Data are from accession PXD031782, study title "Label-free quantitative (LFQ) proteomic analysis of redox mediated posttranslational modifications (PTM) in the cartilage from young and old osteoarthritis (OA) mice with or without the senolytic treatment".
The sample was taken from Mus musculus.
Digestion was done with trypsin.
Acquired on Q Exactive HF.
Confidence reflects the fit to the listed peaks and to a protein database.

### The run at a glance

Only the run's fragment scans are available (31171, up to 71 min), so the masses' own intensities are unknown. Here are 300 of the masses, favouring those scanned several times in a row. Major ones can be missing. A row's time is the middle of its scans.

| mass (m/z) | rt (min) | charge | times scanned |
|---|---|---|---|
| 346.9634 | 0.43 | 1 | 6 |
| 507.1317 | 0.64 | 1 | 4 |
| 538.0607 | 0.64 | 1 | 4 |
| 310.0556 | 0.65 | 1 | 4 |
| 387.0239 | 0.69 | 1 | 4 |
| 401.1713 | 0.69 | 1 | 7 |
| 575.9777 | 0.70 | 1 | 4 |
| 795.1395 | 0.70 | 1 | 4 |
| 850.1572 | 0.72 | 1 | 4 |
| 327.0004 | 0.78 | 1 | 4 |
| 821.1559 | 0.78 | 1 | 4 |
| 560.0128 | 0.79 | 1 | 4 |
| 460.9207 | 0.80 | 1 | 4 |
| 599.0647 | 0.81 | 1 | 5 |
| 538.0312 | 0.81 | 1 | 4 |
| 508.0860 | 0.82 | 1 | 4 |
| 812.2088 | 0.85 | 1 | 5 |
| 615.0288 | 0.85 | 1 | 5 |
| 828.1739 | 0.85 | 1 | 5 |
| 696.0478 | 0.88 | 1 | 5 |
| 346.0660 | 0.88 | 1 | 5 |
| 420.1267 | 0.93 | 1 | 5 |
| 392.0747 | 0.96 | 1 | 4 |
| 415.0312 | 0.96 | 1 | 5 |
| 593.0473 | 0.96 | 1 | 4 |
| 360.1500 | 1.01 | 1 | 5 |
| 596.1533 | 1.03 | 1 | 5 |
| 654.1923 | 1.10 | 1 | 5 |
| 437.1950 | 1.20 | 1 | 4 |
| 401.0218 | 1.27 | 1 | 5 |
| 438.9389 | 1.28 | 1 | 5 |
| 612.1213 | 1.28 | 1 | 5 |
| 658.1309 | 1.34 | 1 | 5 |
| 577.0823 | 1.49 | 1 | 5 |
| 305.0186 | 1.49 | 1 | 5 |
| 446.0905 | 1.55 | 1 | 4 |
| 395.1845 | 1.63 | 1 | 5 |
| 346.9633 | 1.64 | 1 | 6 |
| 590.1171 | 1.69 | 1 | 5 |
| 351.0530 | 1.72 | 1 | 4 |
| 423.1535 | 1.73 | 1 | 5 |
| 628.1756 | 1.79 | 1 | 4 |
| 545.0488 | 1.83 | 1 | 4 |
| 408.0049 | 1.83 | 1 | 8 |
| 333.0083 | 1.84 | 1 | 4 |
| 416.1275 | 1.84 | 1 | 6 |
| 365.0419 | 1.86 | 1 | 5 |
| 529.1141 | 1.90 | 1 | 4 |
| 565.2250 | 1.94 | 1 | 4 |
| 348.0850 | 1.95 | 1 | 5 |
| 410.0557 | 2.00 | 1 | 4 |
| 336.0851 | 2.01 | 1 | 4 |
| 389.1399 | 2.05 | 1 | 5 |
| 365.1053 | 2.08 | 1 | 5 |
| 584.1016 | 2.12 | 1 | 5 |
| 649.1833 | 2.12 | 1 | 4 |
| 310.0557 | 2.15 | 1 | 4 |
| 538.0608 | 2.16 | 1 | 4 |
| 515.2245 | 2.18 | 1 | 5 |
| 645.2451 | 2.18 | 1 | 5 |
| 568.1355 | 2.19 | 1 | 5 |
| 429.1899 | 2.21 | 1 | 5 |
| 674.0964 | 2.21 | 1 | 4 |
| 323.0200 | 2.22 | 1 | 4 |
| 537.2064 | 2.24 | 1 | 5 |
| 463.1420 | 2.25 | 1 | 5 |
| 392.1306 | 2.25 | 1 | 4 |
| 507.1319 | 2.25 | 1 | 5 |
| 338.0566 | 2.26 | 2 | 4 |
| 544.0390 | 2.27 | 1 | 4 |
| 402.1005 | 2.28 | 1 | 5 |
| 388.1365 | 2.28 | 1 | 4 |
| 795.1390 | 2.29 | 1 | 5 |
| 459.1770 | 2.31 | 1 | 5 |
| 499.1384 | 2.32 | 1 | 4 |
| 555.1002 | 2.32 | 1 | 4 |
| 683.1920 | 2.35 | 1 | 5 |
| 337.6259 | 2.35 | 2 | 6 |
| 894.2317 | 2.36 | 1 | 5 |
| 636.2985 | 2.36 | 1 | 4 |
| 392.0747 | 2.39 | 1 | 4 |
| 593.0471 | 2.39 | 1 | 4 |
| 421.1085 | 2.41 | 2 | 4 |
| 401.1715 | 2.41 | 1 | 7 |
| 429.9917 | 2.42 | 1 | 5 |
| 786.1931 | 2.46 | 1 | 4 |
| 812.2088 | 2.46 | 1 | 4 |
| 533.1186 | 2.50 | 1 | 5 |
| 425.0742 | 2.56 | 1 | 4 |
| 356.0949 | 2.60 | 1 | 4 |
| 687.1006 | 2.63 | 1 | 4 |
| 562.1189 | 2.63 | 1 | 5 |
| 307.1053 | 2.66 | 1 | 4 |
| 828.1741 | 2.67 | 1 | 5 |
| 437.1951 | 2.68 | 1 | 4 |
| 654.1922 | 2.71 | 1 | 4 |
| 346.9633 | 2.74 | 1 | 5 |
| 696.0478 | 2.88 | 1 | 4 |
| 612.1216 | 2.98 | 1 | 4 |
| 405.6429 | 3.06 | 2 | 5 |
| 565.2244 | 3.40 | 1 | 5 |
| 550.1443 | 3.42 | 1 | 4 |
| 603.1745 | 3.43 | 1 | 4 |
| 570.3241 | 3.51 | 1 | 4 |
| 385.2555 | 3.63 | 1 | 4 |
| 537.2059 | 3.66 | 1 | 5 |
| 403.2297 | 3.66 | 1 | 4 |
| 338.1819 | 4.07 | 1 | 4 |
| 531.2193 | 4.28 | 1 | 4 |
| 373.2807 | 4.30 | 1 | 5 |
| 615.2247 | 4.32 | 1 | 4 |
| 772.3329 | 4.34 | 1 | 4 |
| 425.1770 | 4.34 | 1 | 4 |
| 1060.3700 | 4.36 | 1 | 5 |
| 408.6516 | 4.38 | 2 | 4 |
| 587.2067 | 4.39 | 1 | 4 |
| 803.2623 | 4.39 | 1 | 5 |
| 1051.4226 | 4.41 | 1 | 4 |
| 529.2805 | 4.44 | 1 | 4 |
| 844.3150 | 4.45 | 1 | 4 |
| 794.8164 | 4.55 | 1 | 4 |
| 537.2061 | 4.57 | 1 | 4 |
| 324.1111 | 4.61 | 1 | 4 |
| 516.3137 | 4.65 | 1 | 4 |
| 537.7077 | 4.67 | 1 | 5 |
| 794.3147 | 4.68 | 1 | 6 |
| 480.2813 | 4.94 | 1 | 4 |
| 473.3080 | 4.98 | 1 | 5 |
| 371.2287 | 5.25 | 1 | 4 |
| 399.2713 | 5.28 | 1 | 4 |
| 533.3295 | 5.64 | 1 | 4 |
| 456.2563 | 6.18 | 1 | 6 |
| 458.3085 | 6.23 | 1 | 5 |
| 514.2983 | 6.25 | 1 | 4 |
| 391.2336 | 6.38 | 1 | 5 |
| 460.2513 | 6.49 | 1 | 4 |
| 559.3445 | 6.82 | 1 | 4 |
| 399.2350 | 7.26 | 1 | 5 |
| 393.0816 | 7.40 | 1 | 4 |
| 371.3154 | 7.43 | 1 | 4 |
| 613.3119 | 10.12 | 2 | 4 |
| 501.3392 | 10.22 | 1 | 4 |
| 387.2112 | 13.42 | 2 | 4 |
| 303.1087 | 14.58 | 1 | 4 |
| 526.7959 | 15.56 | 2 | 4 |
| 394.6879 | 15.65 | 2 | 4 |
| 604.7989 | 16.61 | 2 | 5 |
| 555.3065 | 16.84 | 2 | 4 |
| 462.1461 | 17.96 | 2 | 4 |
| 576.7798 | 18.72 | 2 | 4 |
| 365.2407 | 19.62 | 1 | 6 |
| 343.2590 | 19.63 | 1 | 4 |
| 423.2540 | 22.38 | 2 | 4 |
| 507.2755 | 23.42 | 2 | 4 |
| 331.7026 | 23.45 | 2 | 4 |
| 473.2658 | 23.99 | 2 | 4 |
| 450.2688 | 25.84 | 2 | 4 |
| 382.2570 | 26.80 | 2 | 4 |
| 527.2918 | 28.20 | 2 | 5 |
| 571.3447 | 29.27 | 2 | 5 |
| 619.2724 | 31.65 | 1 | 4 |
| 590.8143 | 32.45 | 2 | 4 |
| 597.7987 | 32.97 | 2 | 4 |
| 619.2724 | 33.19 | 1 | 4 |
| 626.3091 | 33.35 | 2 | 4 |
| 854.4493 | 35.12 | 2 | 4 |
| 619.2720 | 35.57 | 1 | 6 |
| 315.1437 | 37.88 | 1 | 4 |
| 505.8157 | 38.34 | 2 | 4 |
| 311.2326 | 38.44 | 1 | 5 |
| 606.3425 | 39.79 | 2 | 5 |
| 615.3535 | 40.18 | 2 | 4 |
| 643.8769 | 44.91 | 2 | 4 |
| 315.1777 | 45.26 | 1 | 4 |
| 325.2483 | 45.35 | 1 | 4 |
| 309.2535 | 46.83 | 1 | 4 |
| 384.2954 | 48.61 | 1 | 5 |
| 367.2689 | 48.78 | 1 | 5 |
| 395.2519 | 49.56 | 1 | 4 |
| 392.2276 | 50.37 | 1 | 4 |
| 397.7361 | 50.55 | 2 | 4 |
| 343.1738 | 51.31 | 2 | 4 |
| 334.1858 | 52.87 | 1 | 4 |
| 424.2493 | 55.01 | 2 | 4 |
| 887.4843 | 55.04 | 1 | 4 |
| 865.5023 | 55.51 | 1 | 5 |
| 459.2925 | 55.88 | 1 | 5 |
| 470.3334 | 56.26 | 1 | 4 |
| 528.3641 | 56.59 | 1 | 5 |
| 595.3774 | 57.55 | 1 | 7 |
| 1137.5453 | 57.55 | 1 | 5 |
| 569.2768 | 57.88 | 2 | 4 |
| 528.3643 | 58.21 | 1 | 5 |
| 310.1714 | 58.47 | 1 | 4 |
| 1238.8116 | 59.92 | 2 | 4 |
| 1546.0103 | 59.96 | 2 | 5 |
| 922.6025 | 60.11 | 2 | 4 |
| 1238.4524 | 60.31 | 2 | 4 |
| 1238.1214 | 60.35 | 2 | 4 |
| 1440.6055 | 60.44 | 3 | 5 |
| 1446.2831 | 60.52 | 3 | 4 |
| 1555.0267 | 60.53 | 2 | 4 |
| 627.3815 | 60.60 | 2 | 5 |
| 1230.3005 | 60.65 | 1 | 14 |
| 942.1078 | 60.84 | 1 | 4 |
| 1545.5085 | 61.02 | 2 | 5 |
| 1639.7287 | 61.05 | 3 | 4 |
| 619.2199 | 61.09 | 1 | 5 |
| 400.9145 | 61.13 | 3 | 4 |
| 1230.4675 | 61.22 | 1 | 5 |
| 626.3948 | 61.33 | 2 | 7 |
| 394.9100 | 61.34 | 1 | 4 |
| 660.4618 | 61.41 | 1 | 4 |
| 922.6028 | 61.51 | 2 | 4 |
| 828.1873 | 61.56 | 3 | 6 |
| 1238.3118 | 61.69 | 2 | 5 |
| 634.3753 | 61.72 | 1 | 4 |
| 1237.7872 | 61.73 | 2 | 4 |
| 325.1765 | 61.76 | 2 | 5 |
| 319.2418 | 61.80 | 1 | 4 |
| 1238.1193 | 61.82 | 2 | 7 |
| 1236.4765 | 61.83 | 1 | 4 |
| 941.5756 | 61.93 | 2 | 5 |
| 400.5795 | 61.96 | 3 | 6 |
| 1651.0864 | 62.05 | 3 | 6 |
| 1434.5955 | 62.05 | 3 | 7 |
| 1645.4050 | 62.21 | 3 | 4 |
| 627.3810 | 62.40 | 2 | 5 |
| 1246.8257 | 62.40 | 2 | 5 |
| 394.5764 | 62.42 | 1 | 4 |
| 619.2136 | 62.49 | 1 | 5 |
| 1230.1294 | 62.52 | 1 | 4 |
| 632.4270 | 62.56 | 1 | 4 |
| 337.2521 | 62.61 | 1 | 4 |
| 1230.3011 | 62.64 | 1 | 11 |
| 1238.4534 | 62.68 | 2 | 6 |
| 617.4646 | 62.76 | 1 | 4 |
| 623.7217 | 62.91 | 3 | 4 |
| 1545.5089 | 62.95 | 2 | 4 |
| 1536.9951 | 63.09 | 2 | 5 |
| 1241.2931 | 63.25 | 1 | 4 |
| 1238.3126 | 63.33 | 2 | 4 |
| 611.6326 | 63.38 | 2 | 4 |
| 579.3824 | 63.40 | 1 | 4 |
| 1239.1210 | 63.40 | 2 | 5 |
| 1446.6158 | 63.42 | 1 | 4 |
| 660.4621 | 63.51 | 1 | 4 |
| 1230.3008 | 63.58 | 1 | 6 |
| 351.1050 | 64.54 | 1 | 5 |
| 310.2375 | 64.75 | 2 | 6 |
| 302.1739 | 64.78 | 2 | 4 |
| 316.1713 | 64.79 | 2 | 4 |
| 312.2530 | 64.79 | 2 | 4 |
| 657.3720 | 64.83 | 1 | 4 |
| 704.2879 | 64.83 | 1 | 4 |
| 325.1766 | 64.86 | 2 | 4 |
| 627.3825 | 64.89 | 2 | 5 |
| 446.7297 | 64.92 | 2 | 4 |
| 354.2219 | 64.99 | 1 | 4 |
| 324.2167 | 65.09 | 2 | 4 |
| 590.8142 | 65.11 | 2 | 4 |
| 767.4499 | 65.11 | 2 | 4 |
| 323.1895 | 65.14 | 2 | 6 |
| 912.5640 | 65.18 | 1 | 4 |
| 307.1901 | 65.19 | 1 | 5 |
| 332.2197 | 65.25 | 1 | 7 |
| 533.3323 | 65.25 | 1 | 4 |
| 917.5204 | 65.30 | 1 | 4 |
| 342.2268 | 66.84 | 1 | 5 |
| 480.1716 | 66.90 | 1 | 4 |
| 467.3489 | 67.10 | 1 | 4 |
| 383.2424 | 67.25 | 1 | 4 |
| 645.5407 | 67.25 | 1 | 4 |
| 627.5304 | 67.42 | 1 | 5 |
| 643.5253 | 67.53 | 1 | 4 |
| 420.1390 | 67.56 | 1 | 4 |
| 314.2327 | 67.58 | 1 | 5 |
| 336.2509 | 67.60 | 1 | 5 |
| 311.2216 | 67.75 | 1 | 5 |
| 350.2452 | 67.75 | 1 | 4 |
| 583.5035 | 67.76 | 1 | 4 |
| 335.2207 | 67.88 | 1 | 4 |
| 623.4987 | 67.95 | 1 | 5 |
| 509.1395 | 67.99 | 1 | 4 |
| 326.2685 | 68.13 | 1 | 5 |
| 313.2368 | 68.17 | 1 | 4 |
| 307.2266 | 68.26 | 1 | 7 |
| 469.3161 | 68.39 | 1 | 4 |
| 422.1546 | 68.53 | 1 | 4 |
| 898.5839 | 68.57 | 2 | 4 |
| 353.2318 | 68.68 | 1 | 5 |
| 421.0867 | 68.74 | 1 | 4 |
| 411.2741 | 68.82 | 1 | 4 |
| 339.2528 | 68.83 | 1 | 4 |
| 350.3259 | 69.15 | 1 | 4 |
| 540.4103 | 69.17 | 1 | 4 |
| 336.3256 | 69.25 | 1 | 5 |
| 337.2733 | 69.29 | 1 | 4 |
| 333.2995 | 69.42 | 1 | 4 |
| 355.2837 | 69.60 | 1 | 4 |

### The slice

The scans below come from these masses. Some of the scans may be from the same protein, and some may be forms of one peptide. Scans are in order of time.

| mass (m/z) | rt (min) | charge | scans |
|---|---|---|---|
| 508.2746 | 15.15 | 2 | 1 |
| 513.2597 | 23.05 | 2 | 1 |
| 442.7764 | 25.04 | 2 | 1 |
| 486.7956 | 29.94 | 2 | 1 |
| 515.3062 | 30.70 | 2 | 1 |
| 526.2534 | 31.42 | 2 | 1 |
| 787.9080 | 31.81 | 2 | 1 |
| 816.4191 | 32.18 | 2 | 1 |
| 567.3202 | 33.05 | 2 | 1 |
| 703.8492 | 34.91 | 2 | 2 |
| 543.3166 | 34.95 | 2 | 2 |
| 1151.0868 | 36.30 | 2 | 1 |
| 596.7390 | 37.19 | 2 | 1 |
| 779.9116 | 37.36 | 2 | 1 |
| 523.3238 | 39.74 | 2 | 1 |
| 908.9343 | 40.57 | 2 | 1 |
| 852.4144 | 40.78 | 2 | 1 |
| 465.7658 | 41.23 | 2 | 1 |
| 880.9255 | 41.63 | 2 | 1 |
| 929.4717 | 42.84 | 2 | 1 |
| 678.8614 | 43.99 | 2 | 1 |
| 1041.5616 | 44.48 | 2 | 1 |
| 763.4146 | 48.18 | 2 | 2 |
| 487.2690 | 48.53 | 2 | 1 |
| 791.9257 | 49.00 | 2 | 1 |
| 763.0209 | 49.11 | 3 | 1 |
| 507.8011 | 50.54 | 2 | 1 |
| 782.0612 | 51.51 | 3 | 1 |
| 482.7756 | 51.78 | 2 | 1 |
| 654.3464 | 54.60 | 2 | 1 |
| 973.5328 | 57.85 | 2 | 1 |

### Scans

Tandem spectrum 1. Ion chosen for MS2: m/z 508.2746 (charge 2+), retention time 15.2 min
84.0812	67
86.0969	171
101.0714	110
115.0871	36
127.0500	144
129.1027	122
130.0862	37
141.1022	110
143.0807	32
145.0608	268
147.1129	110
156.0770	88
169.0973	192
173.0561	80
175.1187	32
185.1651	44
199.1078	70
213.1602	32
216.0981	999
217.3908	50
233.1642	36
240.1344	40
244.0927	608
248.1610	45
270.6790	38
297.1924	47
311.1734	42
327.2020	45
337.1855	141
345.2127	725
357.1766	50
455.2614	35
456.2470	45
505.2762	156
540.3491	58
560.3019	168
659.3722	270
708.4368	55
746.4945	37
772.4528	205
ID: (cam)-DALVSQPTK (prob. 85%)
Source protein: Collagen alpha-1(XIV) chain (Col14a1, Q80X19)
Labelled peaks:
mz,ion
84.0812,imm K-17
86.0969,imm L/I
101.0714,imm Q
129.1027,y1-18
130.0862,y1-17
145.0608,a1
147.1129,y1
173.0561,b1
185.1651,int. LV-28
199.1078,int. PT
213.1602,int. LV
216.0981,a2
244.0927,b2
248.1610,y2
327.2020,y3-18
345.2127,y3
357.1766,b3
455.2614,y4-18
456.2470,b4
560.3019,y5
659.3722,y6
772.4528,y7

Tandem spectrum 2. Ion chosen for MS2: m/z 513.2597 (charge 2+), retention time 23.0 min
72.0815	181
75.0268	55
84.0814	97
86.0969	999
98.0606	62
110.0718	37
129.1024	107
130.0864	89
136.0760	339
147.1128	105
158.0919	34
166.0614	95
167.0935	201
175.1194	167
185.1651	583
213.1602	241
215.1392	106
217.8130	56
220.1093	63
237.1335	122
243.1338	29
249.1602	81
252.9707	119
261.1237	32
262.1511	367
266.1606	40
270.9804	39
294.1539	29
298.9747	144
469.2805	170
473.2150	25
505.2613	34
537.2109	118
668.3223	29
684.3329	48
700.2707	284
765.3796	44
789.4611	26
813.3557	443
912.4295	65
ID: IVIYC(cam)DSR (prob. 99%)
Source protein: Collagen, type XXII, alpha 1 (Col22a1, E9Q7P1)
Labelled peaks:
mz,ion
72.0815,imm V
86.0969,imm L/I
136.0760,imm Y
158.0919,y1-17
175.1194,y1
185.1651,a2
213.1602,b2
262.1511,y2
537.2109,y4
700.2707,y5
813.3557,y6
912.4295,y7

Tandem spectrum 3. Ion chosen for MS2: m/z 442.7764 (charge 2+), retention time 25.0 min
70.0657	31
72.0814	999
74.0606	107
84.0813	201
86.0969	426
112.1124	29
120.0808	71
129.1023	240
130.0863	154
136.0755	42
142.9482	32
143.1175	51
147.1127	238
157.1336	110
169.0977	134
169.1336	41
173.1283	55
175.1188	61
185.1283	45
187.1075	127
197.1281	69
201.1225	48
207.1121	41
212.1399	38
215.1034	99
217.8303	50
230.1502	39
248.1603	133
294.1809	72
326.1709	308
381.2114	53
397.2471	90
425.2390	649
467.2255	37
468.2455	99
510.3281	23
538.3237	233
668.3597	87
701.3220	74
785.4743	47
ID: VEPVLVTK (prob. 95%)
Source protein: Kinectin (Ktn1, Q61595)
Labelled peaks:
mz,ion
70.0657,imm P
72.0814,imm V
74.0606,imm T
84.0813,imm K-17
86.0969,imm L/I
129.1023,y1-18
130.0863,y1-17
147.1127,y1
169.1336,int. PV-28
197.1281,int. PV
201.1225,a2
230.1502,y2-18
248.1603,y2
326.1709,b3
397.2471,a4
425.2390,b4
510.3281,a5
538.3237,b5
785.4743,y7

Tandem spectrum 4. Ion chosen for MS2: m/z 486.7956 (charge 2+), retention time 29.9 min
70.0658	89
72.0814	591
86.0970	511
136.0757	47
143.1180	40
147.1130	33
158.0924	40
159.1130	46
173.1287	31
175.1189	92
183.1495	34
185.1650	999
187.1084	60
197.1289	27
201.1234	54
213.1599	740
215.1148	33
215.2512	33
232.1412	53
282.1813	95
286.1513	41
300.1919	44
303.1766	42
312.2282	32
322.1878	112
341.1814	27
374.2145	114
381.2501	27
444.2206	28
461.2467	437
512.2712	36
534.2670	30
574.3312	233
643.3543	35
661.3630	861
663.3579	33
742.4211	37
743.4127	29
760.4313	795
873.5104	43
ID: VLVSLSAAGR (prob. 99%)
Source protein: Annexin A4 (Anxa4, P97429)
Labelled peaks:
mz,ion
72.0814,imm V
86.0970,imm L/I
158.0924,y1-17
159.1130,int. VS-28
173.1287,int. SL-28
175.1189,y1
185.1650,a2
187.1084,int. VS
201.1234,int. SL
213.1599,b2
215.1148,y2-17
232.1412,y2
282.1813,int. LVS-18
286.1513,y3-17
300.1919,int. LVS
303.1766,y3
312.2282,b3
374.2145,y4
381.2501,b4-18
444.2206,y5-17
461.2467,y5
574.3312,y6
643.3543,y7-18
661.3630,y7
742.4211,y8-18
760.4313,y8
873.5104,y9

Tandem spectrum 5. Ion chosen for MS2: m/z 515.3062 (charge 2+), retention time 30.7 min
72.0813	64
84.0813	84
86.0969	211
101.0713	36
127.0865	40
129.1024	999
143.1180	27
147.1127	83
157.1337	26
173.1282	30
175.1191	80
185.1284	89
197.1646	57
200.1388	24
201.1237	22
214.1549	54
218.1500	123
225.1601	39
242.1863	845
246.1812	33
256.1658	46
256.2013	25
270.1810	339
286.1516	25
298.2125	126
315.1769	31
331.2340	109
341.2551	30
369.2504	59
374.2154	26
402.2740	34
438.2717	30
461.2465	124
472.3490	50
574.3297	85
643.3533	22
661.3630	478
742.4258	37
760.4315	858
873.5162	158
Against scan 4, this peptide measures about 57.02 Da heavier. Recurring here: scan 4's y1, y4, y5, y6, y7, y8 and y9. Moved by the same mass: scan 4's b2 to 270.1810, b3 to 369.2504.
ID: (cam)-VLVSLSAAGR (prob. 85%)
Source protein: Annexin A4 (Anxa4, P97429)
Labelled peaks:
mz,ion
72.0813,imm V
86.0969,imm L/I
129.1024,a1
173.1282,int. SL-28
175.1191,y1
201.1237,int. SL
242.1863,a2
270.1810,b2
286.1516,y3-17
341.2551,a3
369.2504,b3
374.2154,y4
438.2717,b4-18
461.2465,y5
574.3297,y6
643.3533,y7-18
661.3630,y7
742.4258,y8-18
760.4315,y8
873.5162,y9

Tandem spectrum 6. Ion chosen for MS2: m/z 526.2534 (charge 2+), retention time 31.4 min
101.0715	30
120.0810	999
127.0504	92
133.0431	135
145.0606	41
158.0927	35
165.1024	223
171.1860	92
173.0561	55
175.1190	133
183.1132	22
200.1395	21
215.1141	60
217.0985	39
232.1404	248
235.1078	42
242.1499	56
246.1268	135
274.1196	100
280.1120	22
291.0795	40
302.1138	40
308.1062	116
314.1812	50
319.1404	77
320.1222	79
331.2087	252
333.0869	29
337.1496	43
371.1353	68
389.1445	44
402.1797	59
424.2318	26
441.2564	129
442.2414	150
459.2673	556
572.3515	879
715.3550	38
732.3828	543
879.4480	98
ID: GDFC(cam)IQVGR (prob. 99%)
Source protein: Nucleoside diphosphate kinase A (Nme1, P15532) (or a close relative)
Labelled peaks:
mz,ion
101.0715,imm Q
120.0810,imm F
133.0431,imm C(cam)
145.0606,a2
158.0927,y1-17
173.0561,b2
175.1190,y1
215.1141,y2-17
232.1404,y2
242.1499,int. IQ
246.1268,int. C(cam)I-28
274.1196,int. C(cam)I
280.1120,int. FC(cam)-28
302.1138,b3-18
308.1062,int. FC(cam)
314.1812,y3-17
320.1222,b3
331.2087,y3
402.1797,int. C(cam)IQ
441.2564,y4-18
442.2414,y4-17
459.2673,y4
572.3515,y5
715.3550,y6-17
732.3828,y6
879.4480,y7

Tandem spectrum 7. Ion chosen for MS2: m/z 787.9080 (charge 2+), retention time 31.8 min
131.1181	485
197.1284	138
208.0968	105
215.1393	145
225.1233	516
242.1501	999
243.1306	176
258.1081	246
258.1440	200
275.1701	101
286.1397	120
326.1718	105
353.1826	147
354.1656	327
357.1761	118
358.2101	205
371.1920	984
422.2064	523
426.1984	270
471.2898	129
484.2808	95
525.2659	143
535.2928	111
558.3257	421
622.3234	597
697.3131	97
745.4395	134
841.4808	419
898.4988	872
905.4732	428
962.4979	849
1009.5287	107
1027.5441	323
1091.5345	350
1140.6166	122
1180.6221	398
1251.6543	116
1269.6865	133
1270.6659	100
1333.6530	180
ID: LQELEGPSVSIM(ox)QK (prob. 99%)
Source protein: Collagen alpha-1(XIV) chain (Col14a1, Q80X19)
Labelled peaks:
mz,ion
225.1233,b2-17
242.1501,b2
258.1081,int. QE
258.1440,y2-17
275.1701,y2
353.1826,b3-18
354.1656,b3-17
358.2101,y3-64
371.1920,b3
422.2064,y3
471.2898,y4-64
484.2808,b4
535.2928,y4
558.3257,y5-64
622.3234,y5
841.4808,y8-64
898.4988,y9-64
905.4732,y8
962.4979,y9
1027.5441,y10-64
1091.5345,y10
1333.6530,y12

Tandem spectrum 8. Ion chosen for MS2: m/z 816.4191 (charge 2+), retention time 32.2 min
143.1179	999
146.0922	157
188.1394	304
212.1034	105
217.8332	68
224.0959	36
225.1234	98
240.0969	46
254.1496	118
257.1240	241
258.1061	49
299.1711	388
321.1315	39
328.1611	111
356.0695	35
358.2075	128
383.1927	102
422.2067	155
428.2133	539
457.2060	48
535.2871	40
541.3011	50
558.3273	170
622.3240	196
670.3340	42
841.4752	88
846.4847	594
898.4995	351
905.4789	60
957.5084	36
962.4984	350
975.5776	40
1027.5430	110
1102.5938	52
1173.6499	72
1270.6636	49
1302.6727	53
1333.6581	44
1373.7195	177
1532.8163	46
Against scan 7, this peptide measures about 57.02 Da heavier. Recurring here: that scan's y3, y4, y5, y8, y9 and y12. Moved by the same mass: that scan's b2 to 299.1711, b3 to 428.2133, b4 to 541.3011.
ID: (cam)-LQELEGPSVSIM(ox)QK (prob. 75%)
Source protein: Collagen alpha-1(XIV) chain (Col14a1, Q80X19), if the peptide is right
Labelled peaks:
mz,ion
143.1179,a1
240.0969,int. QE-18
258.1061,int. QE
299.1711,b2
358.2075,y3-64
422.2067,y3
428.2133,b3
535.2871,y4
541.3011,b4
558.3273,y5-64
622.3240,y5
670.3340,b5
841.4752,y8-64
898.4995,y9-64
905.4789,y8
962.4984,y9
1027.5430,y10-64
1333.6581,y12

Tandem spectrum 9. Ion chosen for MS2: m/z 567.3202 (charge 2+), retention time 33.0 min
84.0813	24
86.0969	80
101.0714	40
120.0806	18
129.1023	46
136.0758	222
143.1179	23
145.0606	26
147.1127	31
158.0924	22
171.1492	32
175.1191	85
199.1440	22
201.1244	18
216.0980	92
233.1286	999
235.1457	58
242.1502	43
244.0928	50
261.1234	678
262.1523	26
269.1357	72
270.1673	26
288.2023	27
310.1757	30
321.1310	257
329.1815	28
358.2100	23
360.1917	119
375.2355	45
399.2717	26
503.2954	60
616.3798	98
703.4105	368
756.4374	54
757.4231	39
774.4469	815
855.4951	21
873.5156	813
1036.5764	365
ID: PYVASLQLSR (prob. 99%)
Source protein: Myeloblastin (Prtn3, Q61096)
Labelled peaks:
mz,ion
86.0969,imm L/I
101.0714,imm Q
136.0758,imm Y
158.0924,y1-17
175.1191,y1
201.1244,int. SL
233.1286,a2
242.1502,int. LQ
261.1234,b2
262.1523,y2
329.1815,int. SLQ
358.2100,y3-17
360.1917,b3
375.2355,y3
503.2954,y4
616.3798,y5
703.4105,y6
756.4374,y7-18
757.4231,y7-17
774.4469,y7
873.5156,y8
1036.5764,y9

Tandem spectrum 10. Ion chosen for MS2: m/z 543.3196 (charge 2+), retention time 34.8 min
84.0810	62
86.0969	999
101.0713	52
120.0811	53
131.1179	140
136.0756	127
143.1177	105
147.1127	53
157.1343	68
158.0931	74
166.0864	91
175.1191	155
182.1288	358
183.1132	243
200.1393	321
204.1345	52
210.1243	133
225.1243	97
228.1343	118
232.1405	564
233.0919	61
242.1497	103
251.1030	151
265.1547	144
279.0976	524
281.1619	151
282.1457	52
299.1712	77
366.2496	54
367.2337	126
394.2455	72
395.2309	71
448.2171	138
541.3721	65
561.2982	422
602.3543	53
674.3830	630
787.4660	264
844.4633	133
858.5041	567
ID: QVAILLTDGR (prob. 99%)
Source protein: Collagen, type XXII, alpha 1 (Col22a1, E9Q7P1)
Labelled peaks:
mz,ion
86.0969,imm L/I
101.0713,a1
158.0931,y1-17
175.1191,y1
200.1393,a2
210.1243,b2-18
228.1343,b2
232.1405,y2
281.1619,b3-18
282.1457,b3-17
299.1712,b3
394.2455,b4-18
395.2309,b4-17
448.2171,y4
561.2982,y5
674.3830,y6
787.4660,y7
858.5041,y8

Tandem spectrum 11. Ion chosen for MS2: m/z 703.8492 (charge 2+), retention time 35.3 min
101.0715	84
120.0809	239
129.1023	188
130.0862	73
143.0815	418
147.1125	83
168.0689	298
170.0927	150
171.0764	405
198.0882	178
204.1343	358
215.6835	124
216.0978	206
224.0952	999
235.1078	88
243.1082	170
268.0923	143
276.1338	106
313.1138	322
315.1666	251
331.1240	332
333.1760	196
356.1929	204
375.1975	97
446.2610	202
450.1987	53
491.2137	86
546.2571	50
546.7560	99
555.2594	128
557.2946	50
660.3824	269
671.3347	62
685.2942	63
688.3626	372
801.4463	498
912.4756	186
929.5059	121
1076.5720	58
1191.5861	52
ID: (cam)-GTDFQLNQLEGK (prob. 70%)
Source protein: Serotransferrin (Tf, Q921I1), if the peptide is right
Labelled peaks:
mz,ion
101.0715,imm Q
120.0809,imm F
129.1023,y1-18
130.0862,y1-17
147.1125,y1
198.0882,b2-18
204.1343,y2
216.0978,b2
243.1082,int. NQ
276.1338,int. FQ
313.1138,b3-18
315.1666,y3-18
331.1240,b3
333.1760,y3
356.1929,int. QLN
446.2610,y4
557.2946,y5-17
671.3347,y6-17
688.3626,y6
801.4463,y7
912.4756,y8-17
929.5059,y8
1076.5720,y9

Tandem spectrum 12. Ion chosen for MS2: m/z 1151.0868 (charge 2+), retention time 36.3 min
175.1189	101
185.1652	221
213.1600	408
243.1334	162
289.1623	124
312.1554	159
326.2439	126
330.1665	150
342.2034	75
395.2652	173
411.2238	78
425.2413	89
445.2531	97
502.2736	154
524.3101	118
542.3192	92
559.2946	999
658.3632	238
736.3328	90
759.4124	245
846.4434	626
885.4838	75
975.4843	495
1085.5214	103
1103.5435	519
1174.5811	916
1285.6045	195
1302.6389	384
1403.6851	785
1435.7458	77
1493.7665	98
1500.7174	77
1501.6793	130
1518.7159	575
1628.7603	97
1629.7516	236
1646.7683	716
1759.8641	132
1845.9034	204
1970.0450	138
ID: IVLESLQDTQAQESTVGGGVNR (prob. 98%)
Source protein: Collagen alpha-1(XIV) chain (Col14a1, Q80X19)
Labelled peaks:
mz,ion
175.1189,y1
185.1652,a2
213.1600,b2
243.1334,int. LE
289.1623,y2
312.1554,int. LES-18
326.2439,b3
330.1665,int. LES
342.2034,int. VLE
445.2531,y4
502.2736,y5
524.3101,b5-18
542.3192,b5
559.2946,y6
658.3632,y7
759.4124,y8
846.4434,y9
975.4843,y10
1103.5435,y11
1174.5811,y12
1285.6045,y13-17
1302.6389,y13
1403.6851,y14
1500.7174,y15-18
1501.6793,y15-17
1518.7159,y15
1628.7603,y16-18
1629.7516,y16-17
1646.7683,y16
1759.8641,y17

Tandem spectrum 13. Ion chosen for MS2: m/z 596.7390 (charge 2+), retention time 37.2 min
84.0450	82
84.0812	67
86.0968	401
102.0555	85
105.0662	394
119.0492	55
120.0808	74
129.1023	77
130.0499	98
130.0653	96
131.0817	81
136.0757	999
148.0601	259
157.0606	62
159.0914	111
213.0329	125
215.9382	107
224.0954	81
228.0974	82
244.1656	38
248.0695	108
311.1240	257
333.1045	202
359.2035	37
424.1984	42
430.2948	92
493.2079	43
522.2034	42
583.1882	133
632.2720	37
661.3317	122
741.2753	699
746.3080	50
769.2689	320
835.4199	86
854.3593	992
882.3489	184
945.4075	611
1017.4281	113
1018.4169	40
ID: not identified

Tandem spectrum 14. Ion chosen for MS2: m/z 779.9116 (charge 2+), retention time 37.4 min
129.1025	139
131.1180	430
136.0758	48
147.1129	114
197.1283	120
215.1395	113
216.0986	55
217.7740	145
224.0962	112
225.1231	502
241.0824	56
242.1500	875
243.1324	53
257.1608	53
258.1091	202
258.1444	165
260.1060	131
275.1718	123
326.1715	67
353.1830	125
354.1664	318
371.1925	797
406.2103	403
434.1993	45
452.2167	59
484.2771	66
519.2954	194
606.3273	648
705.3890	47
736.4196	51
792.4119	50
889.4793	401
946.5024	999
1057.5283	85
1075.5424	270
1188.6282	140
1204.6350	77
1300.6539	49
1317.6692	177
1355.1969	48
Compared with scan 7, this peptide measures about 15.99 Da lighter. Recurring here: scan 7's b2, b3, b4 and y2. Moved by the same mass: scan 7's y3 to 406.2103, y4 to 519.2954, y5 to 606.3273, y8 to 889.4793, y9 to 946.5024.
ID: LQELEGPSVSIMQK (prob. 99%)
Source protein: Collagen alpha-1(XIV) chain (Col14a1, Q80X19)
Labelled peaks:
mz,ion
129.1025,y1-18
147.1129,y1
215.1395,int. EL-28
225.1231,b2-17
242.1500,b2
243.1324,int. EL
257.1608,y2-18
258.1091,int. QE
258.1444,y2-17
260.1060,int. MQ
275.1718,y2
353.1830,b3-18
354.1664,b3-17
371.1925,b3
406.2103,y3
484.2771,b4
519.2954,y4
606.3273,y5
705.3890,y6
889.4793,y8
946.5024,y9
1057.5283,y10-18
1075.5424,y10
1188.6282,y11
1300.6539,y12-17
1317.6692,y12

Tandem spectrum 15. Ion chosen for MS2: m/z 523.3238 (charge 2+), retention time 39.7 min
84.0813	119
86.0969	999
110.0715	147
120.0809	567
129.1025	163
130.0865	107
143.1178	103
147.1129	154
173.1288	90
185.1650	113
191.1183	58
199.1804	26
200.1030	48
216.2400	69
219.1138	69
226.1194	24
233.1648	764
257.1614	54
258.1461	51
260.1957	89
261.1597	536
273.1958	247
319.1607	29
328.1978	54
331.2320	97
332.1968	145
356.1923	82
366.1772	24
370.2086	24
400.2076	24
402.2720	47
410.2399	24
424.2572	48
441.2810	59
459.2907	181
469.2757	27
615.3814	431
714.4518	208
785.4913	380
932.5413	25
ID: IFAVGVGAALK (prob. 99%)
Source protein: Collagen, type XXII, alpha 1 (Col22a1, E9Q7P1)
Labelled peaks:
mz,ion
84.0813,imm K-17
86.0969,imm L/I
120.0809,imm F
129.1025,y1-18
130.0865,y1-17
147.1129,y1
191.1183,int. FA-28
200.1030,int. GAA
219.1138,int. FA
233.1648,a2
260.1957,y2
261.1597,b2
331.2320,y3
332.1968,b3
402.2720,y4
459.2907,y5
615.3814,y7
714.4518,y8
785.4913,y9
932.5413,y10

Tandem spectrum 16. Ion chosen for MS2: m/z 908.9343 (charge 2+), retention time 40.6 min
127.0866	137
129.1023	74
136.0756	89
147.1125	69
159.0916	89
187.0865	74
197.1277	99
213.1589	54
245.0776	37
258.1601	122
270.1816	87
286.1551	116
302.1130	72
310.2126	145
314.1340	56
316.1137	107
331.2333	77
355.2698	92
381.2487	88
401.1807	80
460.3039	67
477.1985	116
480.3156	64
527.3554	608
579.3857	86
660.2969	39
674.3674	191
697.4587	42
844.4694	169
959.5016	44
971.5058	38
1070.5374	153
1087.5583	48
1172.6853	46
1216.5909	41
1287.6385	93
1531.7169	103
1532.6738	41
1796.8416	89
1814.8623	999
ID: VWDEAEQDGIGEEVLK (prob. 99%)
Source protein: 26S proteasome regulatory subunit 6A (Psmc3, O88685)
Labelled peaks:
mz,ion
129.1023,y1-18
147.1125,y1
159.0916,imm W
258.1601,a2
286.1551,b2
316.1137,int. DEA
401.1807,b3
674.3674,y6
844.4694,y8
959.5016,y9
1070.5374,y10-17
1087.5583,y10
1216.5909,y11
1287.6385,y12
1531.7169,y14

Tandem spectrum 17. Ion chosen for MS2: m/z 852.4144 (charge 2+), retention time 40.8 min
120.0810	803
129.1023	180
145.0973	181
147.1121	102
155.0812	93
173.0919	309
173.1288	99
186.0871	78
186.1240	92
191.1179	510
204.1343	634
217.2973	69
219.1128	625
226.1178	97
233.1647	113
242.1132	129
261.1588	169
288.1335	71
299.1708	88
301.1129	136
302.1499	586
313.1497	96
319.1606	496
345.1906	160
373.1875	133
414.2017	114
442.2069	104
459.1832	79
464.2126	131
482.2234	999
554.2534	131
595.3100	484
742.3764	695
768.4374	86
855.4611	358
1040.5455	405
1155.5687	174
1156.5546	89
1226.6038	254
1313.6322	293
ID: FATASADGQIFIYDGK (prob. 99%)
Source protein: WD repeat-containing protein 1 (Wdr1, O88342)
Labelled peaks:
mz,ion
120.0810,imm F
129.1023,y1-18
145.0973,int. AT-28
147.1121,y1
155.0812,int. AT-18
173.0919,int. AT
186.0871,int. GQ
186.1240,y2-18
191.1179,a2
204.1343,y2
219.1128,b2
233.1647,int. IF-28
261.1588,int. IF
299.1708,int. GQI
301.1129,int. DGQ
302.1499,b3-18
319.1606,y3
373.1875,b4-18
464.2126,y4-18
482.2234,y4
595.3100,y5
742.3764,y6
855.4611,y7
1040.5455,y9
1155.5687,y10
1226.6038,y11
1313.6322,y12

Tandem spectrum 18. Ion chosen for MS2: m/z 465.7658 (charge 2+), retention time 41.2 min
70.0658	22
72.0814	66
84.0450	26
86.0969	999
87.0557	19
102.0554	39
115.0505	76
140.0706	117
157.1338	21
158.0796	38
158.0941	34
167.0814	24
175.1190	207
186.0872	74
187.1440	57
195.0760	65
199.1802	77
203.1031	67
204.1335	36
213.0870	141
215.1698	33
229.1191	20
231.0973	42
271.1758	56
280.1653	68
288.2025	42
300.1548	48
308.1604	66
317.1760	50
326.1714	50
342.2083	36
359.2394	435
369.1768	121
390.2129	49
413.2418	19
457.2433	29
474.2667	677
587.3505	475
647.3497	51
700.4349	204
ID: ETLLDAIR (prob. 99%)
Source protein: Collagen alpha-1(XIV) chain (Col14a1, Q80X19)
Labelled peaks:
mz,ion
84.0450,imm E-18
86.0969,imm L/I
102.0554,a1
158.0941,y1-17
175.1190,y1
203.1031,a2
213.0870,b2-18
229.1191,int. LD
231.0973,b2
271.1758,y2-17
288.2025,y2
300.1548,int. LDA
326.1714,b3-18
359.2394,y3
413.2418,int. LLDA
457.2433,y4-17
474.2667,y4
587.3505,y5
700.4349,y6

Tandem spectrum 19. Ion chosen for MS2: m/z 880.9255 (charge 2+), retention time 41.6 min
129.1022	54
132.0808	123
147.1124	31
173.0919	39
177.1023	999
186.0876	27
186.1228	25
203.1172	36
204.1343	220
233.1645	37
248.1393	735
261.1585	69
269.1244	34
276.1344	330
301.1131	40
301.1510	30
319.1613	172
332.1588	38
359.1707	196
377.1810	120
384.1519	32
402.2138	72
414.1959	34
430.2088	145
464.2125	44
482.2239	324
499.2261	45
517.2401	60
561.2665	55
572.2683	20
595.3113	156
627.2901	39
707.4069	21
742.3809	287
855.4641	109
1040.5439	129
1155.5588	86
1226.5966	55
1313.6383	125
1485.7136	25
Compared with scan 17, the neutral mass is about 57.02 Da heavier. Recurring here: scan 17's y4, y5, y6, y7, y9, y10, y11 and y12. Moved by the same mass: scan 17's b2 to 276.1344.
ID: (cam)-FATASADGQIFIYDGK (prob. 65%)
Source protein: WD repeat-containing protein 1 (Wdr1, O88342), if the peptide is right
Labelled peaks:
mz,ion
129.1022,y1-18
147.1124,y1
173.0919,int. AT
177.1023,a1
186.0876,int. GQ
186.1228,y2-18
204.1343,y2
233.1645,int. IF-28
248.1393,a2
261.1585,int. IF
276.1344,b2
301.1131,int. DGQ
301.1510,y3-18
319.1613,y3
359.1707,b3-18
377.1810,b3
414.1959,int. DGQI
430.2088,b4-18
464.2125,y4-18
482.2239,y4
517.2401,b5-18
595.3113,y5
742.3809,y6
855.4641,y7
1040.5439,y9
1155.5588,y10
1226.5966,y11
1313.6383,y12
1485.7136,y14

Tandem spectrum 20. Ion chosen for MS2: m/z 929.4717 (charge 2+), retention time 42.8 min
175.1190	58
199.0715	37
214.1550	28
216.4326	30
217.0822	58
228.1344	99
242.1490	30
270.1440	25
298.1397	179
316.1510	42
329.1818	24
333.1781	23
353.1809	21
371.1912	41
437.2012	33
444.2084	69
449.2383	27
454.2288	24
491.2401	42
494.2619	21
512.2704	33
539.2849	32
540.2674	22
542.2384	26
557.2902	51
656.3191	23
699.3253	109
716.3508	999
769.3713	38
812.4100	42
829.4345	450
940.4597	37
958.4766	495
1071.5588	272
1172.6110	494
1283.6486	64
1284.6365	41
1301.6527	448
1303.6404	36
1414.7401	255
ID: DTVQLETLELPQGC(cam)VR (prob. 99%)
Source protein: Peptidyl-prolyl cis-trans isomerase FKBP10 (Fkbp10, Q61576)
Labelled peaks:
mz,ion
175.1190,y1
199.0715,b2-18
214.1550,int. QL-28
217.0822,b2
228.1344,int. VQ
242.1490,int. QL
298.1397,b3-18
316.1510,b3
329.1818,int. TVQ
353.1809,int. QLE-18
371.1912,int. QLE
444.2084,b4
491.2401,y4
539.2849,b5-18
540.2674,b5-17
542.2384,int. PQGC(cam)V
557.2902,b5
699.3253,y6-17
716.3508,y6
769.3713,b7-18
812.4100,y7-17
829.4345,y7
940.4597,y8-18
958.4766,y8
1071.5588,y9
1172.6110,y10
1283.6486,y11-18
1284.6365,y11-17
1301.6527,y11
1414.7401,y12

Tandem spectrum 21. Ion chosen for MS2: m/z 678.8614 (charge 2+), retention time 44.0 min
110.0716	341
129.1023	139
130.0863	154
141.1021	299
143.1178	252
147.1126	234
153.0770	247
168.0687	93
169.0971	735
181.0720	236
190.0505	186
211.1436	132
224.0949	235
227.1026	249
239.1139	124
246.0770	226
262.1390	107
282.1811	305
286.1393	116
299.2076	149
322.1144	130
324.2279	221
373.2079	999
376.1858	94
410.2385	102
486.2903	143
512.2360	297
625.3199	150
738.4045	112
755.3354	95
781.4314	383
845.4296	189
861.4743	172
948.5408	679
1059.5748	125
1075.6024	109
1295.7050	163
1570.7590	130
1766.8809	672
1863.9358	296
ID: (carb)-HTTIFEVLPEK (prob. 85%)
Source protein: Serotransferrin (Tf, Q921I1)
Labelled peaks:
mz,ion
110.0716,imm H
129.1023,y1-18
130.0863,y1-17
147.1126,y1
153.0770,a1
181.0720,b1
373.2079,y3
376.1858,int. FEV
486.2903,y4
861.4743,y7
1075.6024,y9

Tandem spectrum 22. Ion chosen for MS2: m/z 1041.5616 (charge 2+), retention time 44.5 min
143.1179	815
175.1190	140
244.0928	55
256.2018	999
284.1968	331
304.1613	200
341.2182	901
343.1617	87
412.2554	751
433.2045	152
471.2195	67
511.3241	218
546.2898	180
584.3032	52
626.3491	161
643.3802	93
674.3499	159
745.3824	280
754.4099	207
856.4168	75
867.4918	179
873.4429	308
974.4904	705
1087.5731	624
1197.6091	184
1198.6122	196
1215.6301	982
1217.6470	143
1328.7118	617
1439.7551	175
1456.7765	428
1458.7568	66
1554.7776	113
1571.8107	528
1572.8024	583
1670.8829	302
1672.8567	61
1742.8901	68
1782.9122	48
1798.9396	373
ID: (cam)-IIGAVDQIQLTQAQLEER (prob. 65%)
Source protein: Caveolae-associated protein 1 (Cavin1, O54724), if the peptide is right
Labelled peaks:
mz,ion
143.1179,a1
175.1190,y1
244.0928,int. DQ
256.2018,a2
284.1968,b2
304.1613,y2
341.2182,b3
343.1617,int. VDQ
412.2554,b4
433.2045,y3
511.3241,b5
546.2898,y4
626.3491,b6
674.3499,y5
745.3824,y6
754.4099,b7
856.4168,y7-17
867.4918,b8
873.4429,y7
974.4904,y8
1087.5731,y9
1198.6122,y10-17
1215.6301,y10
1328.7118,y11
1439.7551,y12-17
1456.7765,y12
1554.7776,y13-17
1571.8107,y13
1572.8024,y13 iso1
1670.8829,y14
1798.9396,y16

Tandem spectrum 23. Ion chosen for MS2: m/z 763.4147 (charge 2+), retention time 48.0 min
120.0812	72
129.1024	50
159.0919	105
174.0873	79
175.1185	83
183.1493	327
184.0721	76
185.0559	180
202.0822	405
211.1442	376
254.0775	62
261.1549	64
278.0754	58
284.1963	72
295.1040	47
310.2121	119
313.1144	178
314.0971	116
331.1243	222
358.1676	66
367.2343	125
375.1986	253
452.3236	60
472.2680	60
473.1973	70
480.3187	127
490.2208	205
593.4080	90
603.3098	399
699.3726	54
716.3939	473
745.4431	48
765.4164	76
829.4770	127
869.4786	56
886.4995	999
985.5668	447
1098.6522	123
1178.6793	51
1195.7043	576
ID: NSEPLVGIILDNGGK (prob. 99%)
Source protein: Collagen alpha-1(XIV) chain (Col14a1, Q80X19)
Labelled peaks:
mz,ion
129.1024,y1-18
174.0873,a2
183.1493,int. PL-28
184.0721,b2-18
185.0559,b2-17
202.0822,b2
211.1442,int. PL
261.1549,y3
284.1963,int. GII
310.2121,int. PLV
313.1144,b3-18
314.0971,b3-17
331.1243,b3
367.2343,int. PLVG
375.1986,y4
473.1973,y5-17
480.3187,int. PLVGI
490.2208,y5
603.3098,y6
699.3726,y7-17
716.3939,y7
829.4770,y8
869.4786,y9-17
886.4995,y9
985.5668,y10
1098.6522,y11
1178.6793,y12-17
1195.7043,y12

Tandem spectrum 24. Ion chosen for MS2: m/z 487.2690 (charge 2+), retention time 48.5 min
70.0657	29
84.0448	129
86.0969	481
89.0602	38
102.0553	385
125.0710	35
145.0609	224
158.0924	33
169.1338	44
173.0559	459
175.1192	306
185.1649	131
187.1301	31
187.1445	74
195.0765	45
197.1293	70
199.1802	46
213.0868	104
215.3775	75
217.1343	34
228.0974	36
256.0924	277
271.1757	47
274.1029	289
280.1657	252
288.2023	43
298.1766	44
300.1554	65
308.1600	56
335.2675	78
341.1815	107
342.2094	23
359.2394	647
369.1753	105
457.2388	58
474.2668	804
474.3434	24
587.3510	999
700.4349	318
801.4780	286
Against scan 18, the neutral mass is about 43.01 Da heavier. Shared peaks include scan 18's y1, y2, y3, y4, y5 and y6. Moved by the same mass: scan 18's b2 to 274.1029.
ID: (carb)-ETLLDAIR (prob. 90%)
Source protein: Collagen alpha-1(XIV) chain (Col14a1, Q80X19)
Labelled peaks:
mz,ion
84.0448,imm E-18
86.0969,imm L/I
102.0553,imm E
145.0609,a1
158.0924,y1-17
173.0559,b1
175.1192,y1
256.0924,b2-18
271.1757,y2-17
274.1029,b2
288.2023,y2
300.1554,int. LDA
342.2094,y3-17
359.2394,y3
369.1753,b3-18
457.2388,y4-17
474.2668,y4
587.3510,y5
700.4349,y6
801.4780,y7

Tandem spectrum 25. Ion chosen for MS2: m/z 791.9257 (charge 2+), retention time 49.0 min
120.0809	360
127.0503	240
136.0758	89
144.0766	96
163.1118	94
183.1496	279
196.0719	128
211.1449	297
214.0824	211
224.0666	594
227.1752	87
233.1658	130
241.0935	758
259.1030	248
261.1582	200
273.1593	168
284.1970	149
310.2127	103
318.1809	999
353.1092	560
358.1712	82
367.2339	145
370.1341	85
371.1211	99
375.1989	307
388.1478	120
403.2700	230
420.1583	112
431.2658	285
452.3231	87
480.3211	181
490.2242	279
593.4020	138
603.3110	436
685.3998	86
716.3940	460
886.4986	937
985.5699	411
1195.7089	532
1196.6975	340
Against scan 23, this peptide measures about 57.02 Da heavier. Recurring here: that scan's y3, y4, y5, y6, y7, y9, y10 and y12. Moved by the same mass: that scan's b2 to 259.1030, b3 to 388.1478.
ID: (cam)-NSEPLVGIILDNGGK (prob. 70%)
Source protein: Collagen alpha-1(XIV) chain (Col14a1, Q80X19), if the peptide is right
Labelled peaks:
mz,ion
144.0766,a1
183.1496,int. PL-28
211.1449,int. PL
227.1752,int. II
241.0935,b2-18
259.1030,b2
261.1582,y3
284.1970,int. GII
310.2127,int. PLV
358.1712,y4-17
367.2339,int. PLVG
370.1341,b3-18
371.1211,b3-17
375.1989,y4
388.1478,b3
480.3211,int. PLVGI
490.2242,y5
593.4020,int. PLVGII
603.3110,y6
716.3940,y7
886.4986,y9
985.5699,y10
1195.7089,y12

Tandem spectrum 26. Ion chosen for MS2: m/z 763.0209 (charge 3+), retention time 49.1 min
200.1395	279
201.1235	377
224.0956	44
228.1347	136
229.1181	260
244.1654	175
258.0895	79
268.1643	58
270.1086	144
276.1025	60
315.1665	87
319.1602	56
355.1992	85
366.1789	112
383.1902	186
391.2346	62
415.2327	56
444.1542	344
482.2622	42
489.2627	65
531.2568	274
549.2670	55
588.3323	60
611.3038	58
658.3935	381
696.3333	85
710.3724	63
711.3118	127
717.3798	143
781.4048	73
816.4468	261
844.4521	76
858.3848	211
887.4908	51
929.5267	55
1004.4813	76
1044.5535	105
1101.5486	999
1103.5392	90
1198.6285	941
ID: (cam)-AVSSFFSGSC(cam)VPC(cam)ADPVAFPK (prob. 70%)
Source protein: Serotransferrin (Tf, Q921I1), if the peptide is right
Labelled peaks:
mz,ion
200.1395,a2
228.1347,b2
244.1654,y2
268.1643,int. PVA
315.1665,b3
383.1902,int. ADPV
391.2346,y3
415.2327,int. PVAF
444.1542,int. PC(cam)AD
531.2568,b5-18
549.2670,b5
658.3935,y6
696.3333,b6
844.4521,y8
1004.4813,y9
1101.5486,y10

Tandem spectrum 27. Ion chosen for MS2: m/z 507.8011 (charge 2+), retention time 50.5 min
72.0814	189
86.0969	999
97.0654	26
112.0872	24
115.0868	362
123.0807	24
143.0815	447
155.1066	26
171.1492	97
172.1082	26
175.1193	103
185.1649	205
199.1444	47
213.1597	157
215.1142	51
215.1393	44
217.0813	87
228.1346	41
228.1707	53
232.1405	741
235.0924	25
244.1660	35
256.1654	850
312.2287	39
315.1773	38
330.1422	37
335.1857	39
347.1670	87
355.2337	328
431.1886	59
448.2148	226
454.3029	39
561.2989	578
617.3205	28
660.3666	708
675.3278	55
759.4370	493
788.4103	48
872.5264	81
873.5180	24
ID: (carb)-VIVVITDGR (prob. 90%)
Source protein: Collagen alpha-1(XIV) chain (Col14a1, Q80X19)
Labelled peaks:
mz,ion
72.0814,imm V
86.0969,imm L/I
112.0872,imm R-17
115.0868,a1
143.0815,b1
171.1492,int. VV-28
175.1193,y1
185.1649,int. IV-28
199.1444,int. VV
213.1597,int. IV
215.1142,y2-17
215.1393,int. IT
217.0813,int. TD
228.1707,a2
232.1405,y2
256.1654,b2
312.2287,int. IVV
330.1422,y3-17
347.1670,y3
355.2337,b3
431.1886,y4-17
448.2148,y4
454.3029,b4
561.2989,y5
660.3666,y6
759.4370,y7
872.5264,y8

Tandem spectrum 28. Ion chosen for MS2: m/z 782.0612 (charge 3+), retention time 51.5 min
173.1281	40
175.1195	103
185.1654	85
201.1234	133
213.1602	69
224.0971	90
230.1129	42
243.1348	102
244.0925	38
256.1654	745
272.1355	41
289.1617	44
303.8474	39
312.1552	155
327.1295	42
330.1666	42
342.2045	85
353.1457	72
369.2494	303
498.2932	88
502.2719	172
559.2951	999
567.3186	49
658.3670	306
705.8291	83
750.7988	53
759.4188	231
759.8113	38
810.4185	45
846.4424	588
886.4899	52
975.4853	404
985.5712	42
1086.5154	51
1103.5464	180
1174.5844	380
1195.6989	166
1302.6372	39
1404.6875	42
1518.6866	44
Compared with scan 12, this peptide measures about 43.00 Da heavier. Recurring here: scan 12's y6, y7, y8, y9, y10, y11, y12 and y13. Shifted by that mass: that scan's b2 to 256.1654, b3 to 369.2494.
ID: (carb)-IVLESLQDTQAQESTVGGGVNR (prob. 80%)
Source protein: Collagen alpha-1(XIV) chain (Col14a1, Q80X19), if the peptide is right
Labelled peaks:
mz,ion
173.1281,int. SL-28
175.1195,y1
185.1654,int. VL-28
201.1234,int. SL
213.1602,int. VL
230.1129,int. TQ
243.1348,int. LE
244.0925,int. QD
256.1654,b2
272.1355,y2-17
289.1617,y2
312.1552,int. LES-18
330.1666,int. LES
342.2045,int. VLE
369.2494,b3
498.2932,b4
502.2719,y5
559.2951,y6
567.3186,b5-18
658.3670,y7
759.4188,y8
846.4424,y9
975.4853,y10
1086.5154,y11-17
1103.5464,y11
1174.5844,y12
1302.6372,y13

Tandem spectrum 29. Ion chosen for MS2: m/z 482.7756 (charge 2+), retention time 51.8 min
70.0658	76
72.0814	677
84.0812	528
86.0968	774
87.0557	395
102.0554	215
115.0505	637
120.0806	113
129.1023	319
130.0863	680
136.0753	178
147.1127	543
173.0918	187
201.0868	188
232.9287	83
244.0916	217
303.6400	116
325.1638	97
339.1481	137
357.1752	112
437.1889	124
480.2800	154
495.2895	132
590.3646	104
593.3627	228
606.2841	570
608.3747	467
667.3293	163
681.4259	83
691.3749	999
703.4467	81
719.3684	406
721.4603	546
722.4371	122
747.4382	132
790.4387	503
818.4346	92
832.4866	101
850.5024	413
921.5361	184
ID: QDIKYLGK (prob. 65%)
Labelled peaks:
mz,ion
84.0812,imm K-17
86.0968,imm L/I
129.1023,y1-18
130.0863,y1-17
136.0753,imm Y
147.1127,y1
244.0916,b2
357.1752,b3
480.2800,y4
608.3747,y5
721.4603,y6
790.4387,a7
818.4346,b7

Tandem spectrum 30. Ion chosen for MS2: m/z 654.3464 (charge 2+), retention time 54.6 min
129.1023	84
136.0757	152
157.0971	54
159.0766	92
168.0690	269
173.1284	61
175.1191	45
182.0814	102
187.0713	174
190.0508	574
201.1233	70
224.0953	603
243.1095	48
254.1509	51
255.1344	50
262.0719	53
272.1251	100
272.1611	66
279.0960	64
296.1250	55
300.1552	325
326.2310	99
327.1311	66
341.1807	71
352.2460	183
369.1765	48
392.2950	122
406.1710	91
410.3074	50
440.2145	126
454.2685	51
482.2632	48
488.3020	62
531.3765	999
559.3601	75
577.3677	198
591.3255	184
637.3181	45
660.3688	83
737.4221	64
ID: unidentified

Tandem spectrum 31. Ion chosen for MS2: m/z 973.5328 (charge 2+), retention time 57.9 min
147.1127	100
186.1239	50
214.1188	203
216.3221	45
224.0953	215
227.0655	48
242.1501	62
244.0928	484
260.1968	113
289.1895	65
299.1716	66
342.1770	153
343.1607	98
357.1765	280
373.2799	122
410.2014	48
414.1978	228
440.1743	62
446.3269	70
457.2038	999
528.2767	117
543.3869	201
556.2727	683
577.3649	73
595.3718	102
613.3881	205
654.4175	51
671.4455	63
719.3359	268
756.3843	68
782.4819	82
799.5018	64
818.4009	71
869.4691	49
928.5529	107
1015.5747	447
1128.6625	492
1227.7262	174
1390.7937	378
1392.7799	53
ID: (carb)-GIQDVYVLSEQQGLLLK (prob. 90%)
Source protein: Major vault protein (Mvp, Q9EQK5)
Labelled peaks:
mz,ion
147.1127,y1
186.1239,a2
214.1188,b2
242.1501,int. IQ
244.0928,int. QD
260.1968,y2
299.1716,int. QGL
342.1770,b3
343.1607,int. QDV
357.1765,int. IQD
373.2799,y3
440.1743,b4-17
457.2038,b4
528.2767,a5
543.3869,y5
556.2727,b5
654.4175,y6-17
671.4455,y6
719.3359,b6
782.4819,y7-17
799.5018,y7
818.4009,b7
928.5529,y8
1015.5747,y9
1128.6625,y10
1227.7262,y11
1390.7937,y12

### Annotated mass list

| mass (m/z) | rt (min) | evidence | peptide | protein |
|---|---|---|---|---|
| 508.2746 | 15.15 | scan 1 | (cam)-DALVSQPTK | Col14a1 |
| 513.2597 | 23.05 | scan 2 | IVIYC(cam)DSR | Col22a1 |
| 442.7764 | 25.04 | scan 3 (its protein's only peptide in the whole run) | VEPVLVTK | Ktn1 (rests on one peptide) |
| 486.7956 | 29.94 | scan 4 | VLVSLSAAGR | Anxa4 |
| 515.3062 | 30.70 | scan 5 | (cam)-VLVSLSAAGR | Anxa4 |
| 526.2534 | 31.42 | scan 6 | GDFC(cam)IQVGR | Nme1 (or a close relative) |
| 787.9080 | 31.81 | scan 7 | LQELEGPSVSIM(ox)QK | Col14a1 |
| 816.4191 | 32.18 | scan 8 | (cam)-LQELEGPSVSIM(ox)QK (uncertain) | Col14a1, if the peptide is right |
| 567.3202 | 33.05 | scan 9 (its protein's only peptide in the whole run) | PYVASLQLSR | Prtn3 (rests on one peptide) |
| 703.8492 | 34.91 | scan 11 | (cam)-GTDFQLNQLEGK (uncertain) | Tf, if the peptide is right |
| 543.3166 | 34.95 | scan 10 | QVAILLTDGR | Col22a1 |
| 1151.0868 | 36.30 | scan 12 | IVLESLQDTQAQESTVGGGVNR | Col14a1 |
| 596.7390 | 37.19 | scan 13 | unassigned | - |
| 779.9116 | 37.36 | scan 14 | LQELEGPSVSIMQK | Col14a1 |
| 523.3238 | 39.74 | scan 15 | IFAVGVGAALK | Col22a1 |
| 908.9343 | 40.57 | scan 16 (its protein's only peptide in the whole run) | VWDEAEQDGIGEEVLK | Psmc3 (rests on one peptide) |
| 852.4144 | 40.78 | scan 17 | FATASADGQIFIYDGK | Wdr1 |
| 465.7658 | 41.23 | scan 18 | ETLLDAIR | Col14a1 |
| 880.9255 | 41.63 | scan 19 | (cam)-FATASADGQIFIYDGK (uncertain) | Wdr1, if the peptide is right |
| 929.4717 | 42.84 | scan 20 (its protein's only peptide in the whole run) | DTVQLETLELPQGC(cam)VR | Fkbp10 (rests on one peptide) |
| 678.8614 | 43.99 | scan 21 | (carb)-HTTIFEVLPEK | Tf |
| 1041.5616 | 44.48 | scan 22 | (cam)-IIGAVDQIQLTQAQLEER (uncertain) | Cavin1, if the peptide is right |
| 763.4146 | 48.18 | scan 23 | NSEPLVGIILDNGGK | Col14a1 |
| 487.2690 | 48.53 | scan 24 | (carb)-ETLLDAIR | Col14a1 |
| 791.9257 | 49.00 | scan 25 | (cam)-NSEPLVGIILDNGGK (uncertain) | Col14a1, if the peptide is right |
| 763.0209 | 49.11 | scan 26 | (cam)-AVSSFFSGSC(cam)VPC(cam)ADPVAFPK (uncertain) | Tf, if the peptide is right |
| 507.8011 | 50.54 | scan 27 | (carb)-VIVVITDGR | Col14a1 |
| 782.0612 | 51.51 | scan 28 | (carb)-IVLESLQDTQAQESTVGGGVNR (uncertain) | Col14a1, if the peptide is right |
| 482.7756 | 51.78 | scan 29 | QDIKYLGK (uncertain) | - |
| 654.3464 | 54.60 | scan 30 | unassigned | - |
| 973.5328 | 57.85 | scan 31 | (carb)-GIQDVYVLSEQQGLLLK | Mvp |

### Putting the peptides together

- Scans 1, 7, 12, 14, 18, 23, 24 and 27: 6 peptides of Collagen alpha-1(XIV) chain (Col14a1, Q80X19). These scans cover residues 951-972, 992-1005, 1095-1102, 1138-1146, 1268-1276 and 1313-1327 of its 1797 residues. Scans 8, 25 and 28 may belong here too.
- Scans 2, 10 and 15: 3 peptides of Collagen, type XXII, alpha 1 (Col22a1, E9Q7P1). These scans cover residues 153-162, 181-191 and 430-437 of its 1613 residues.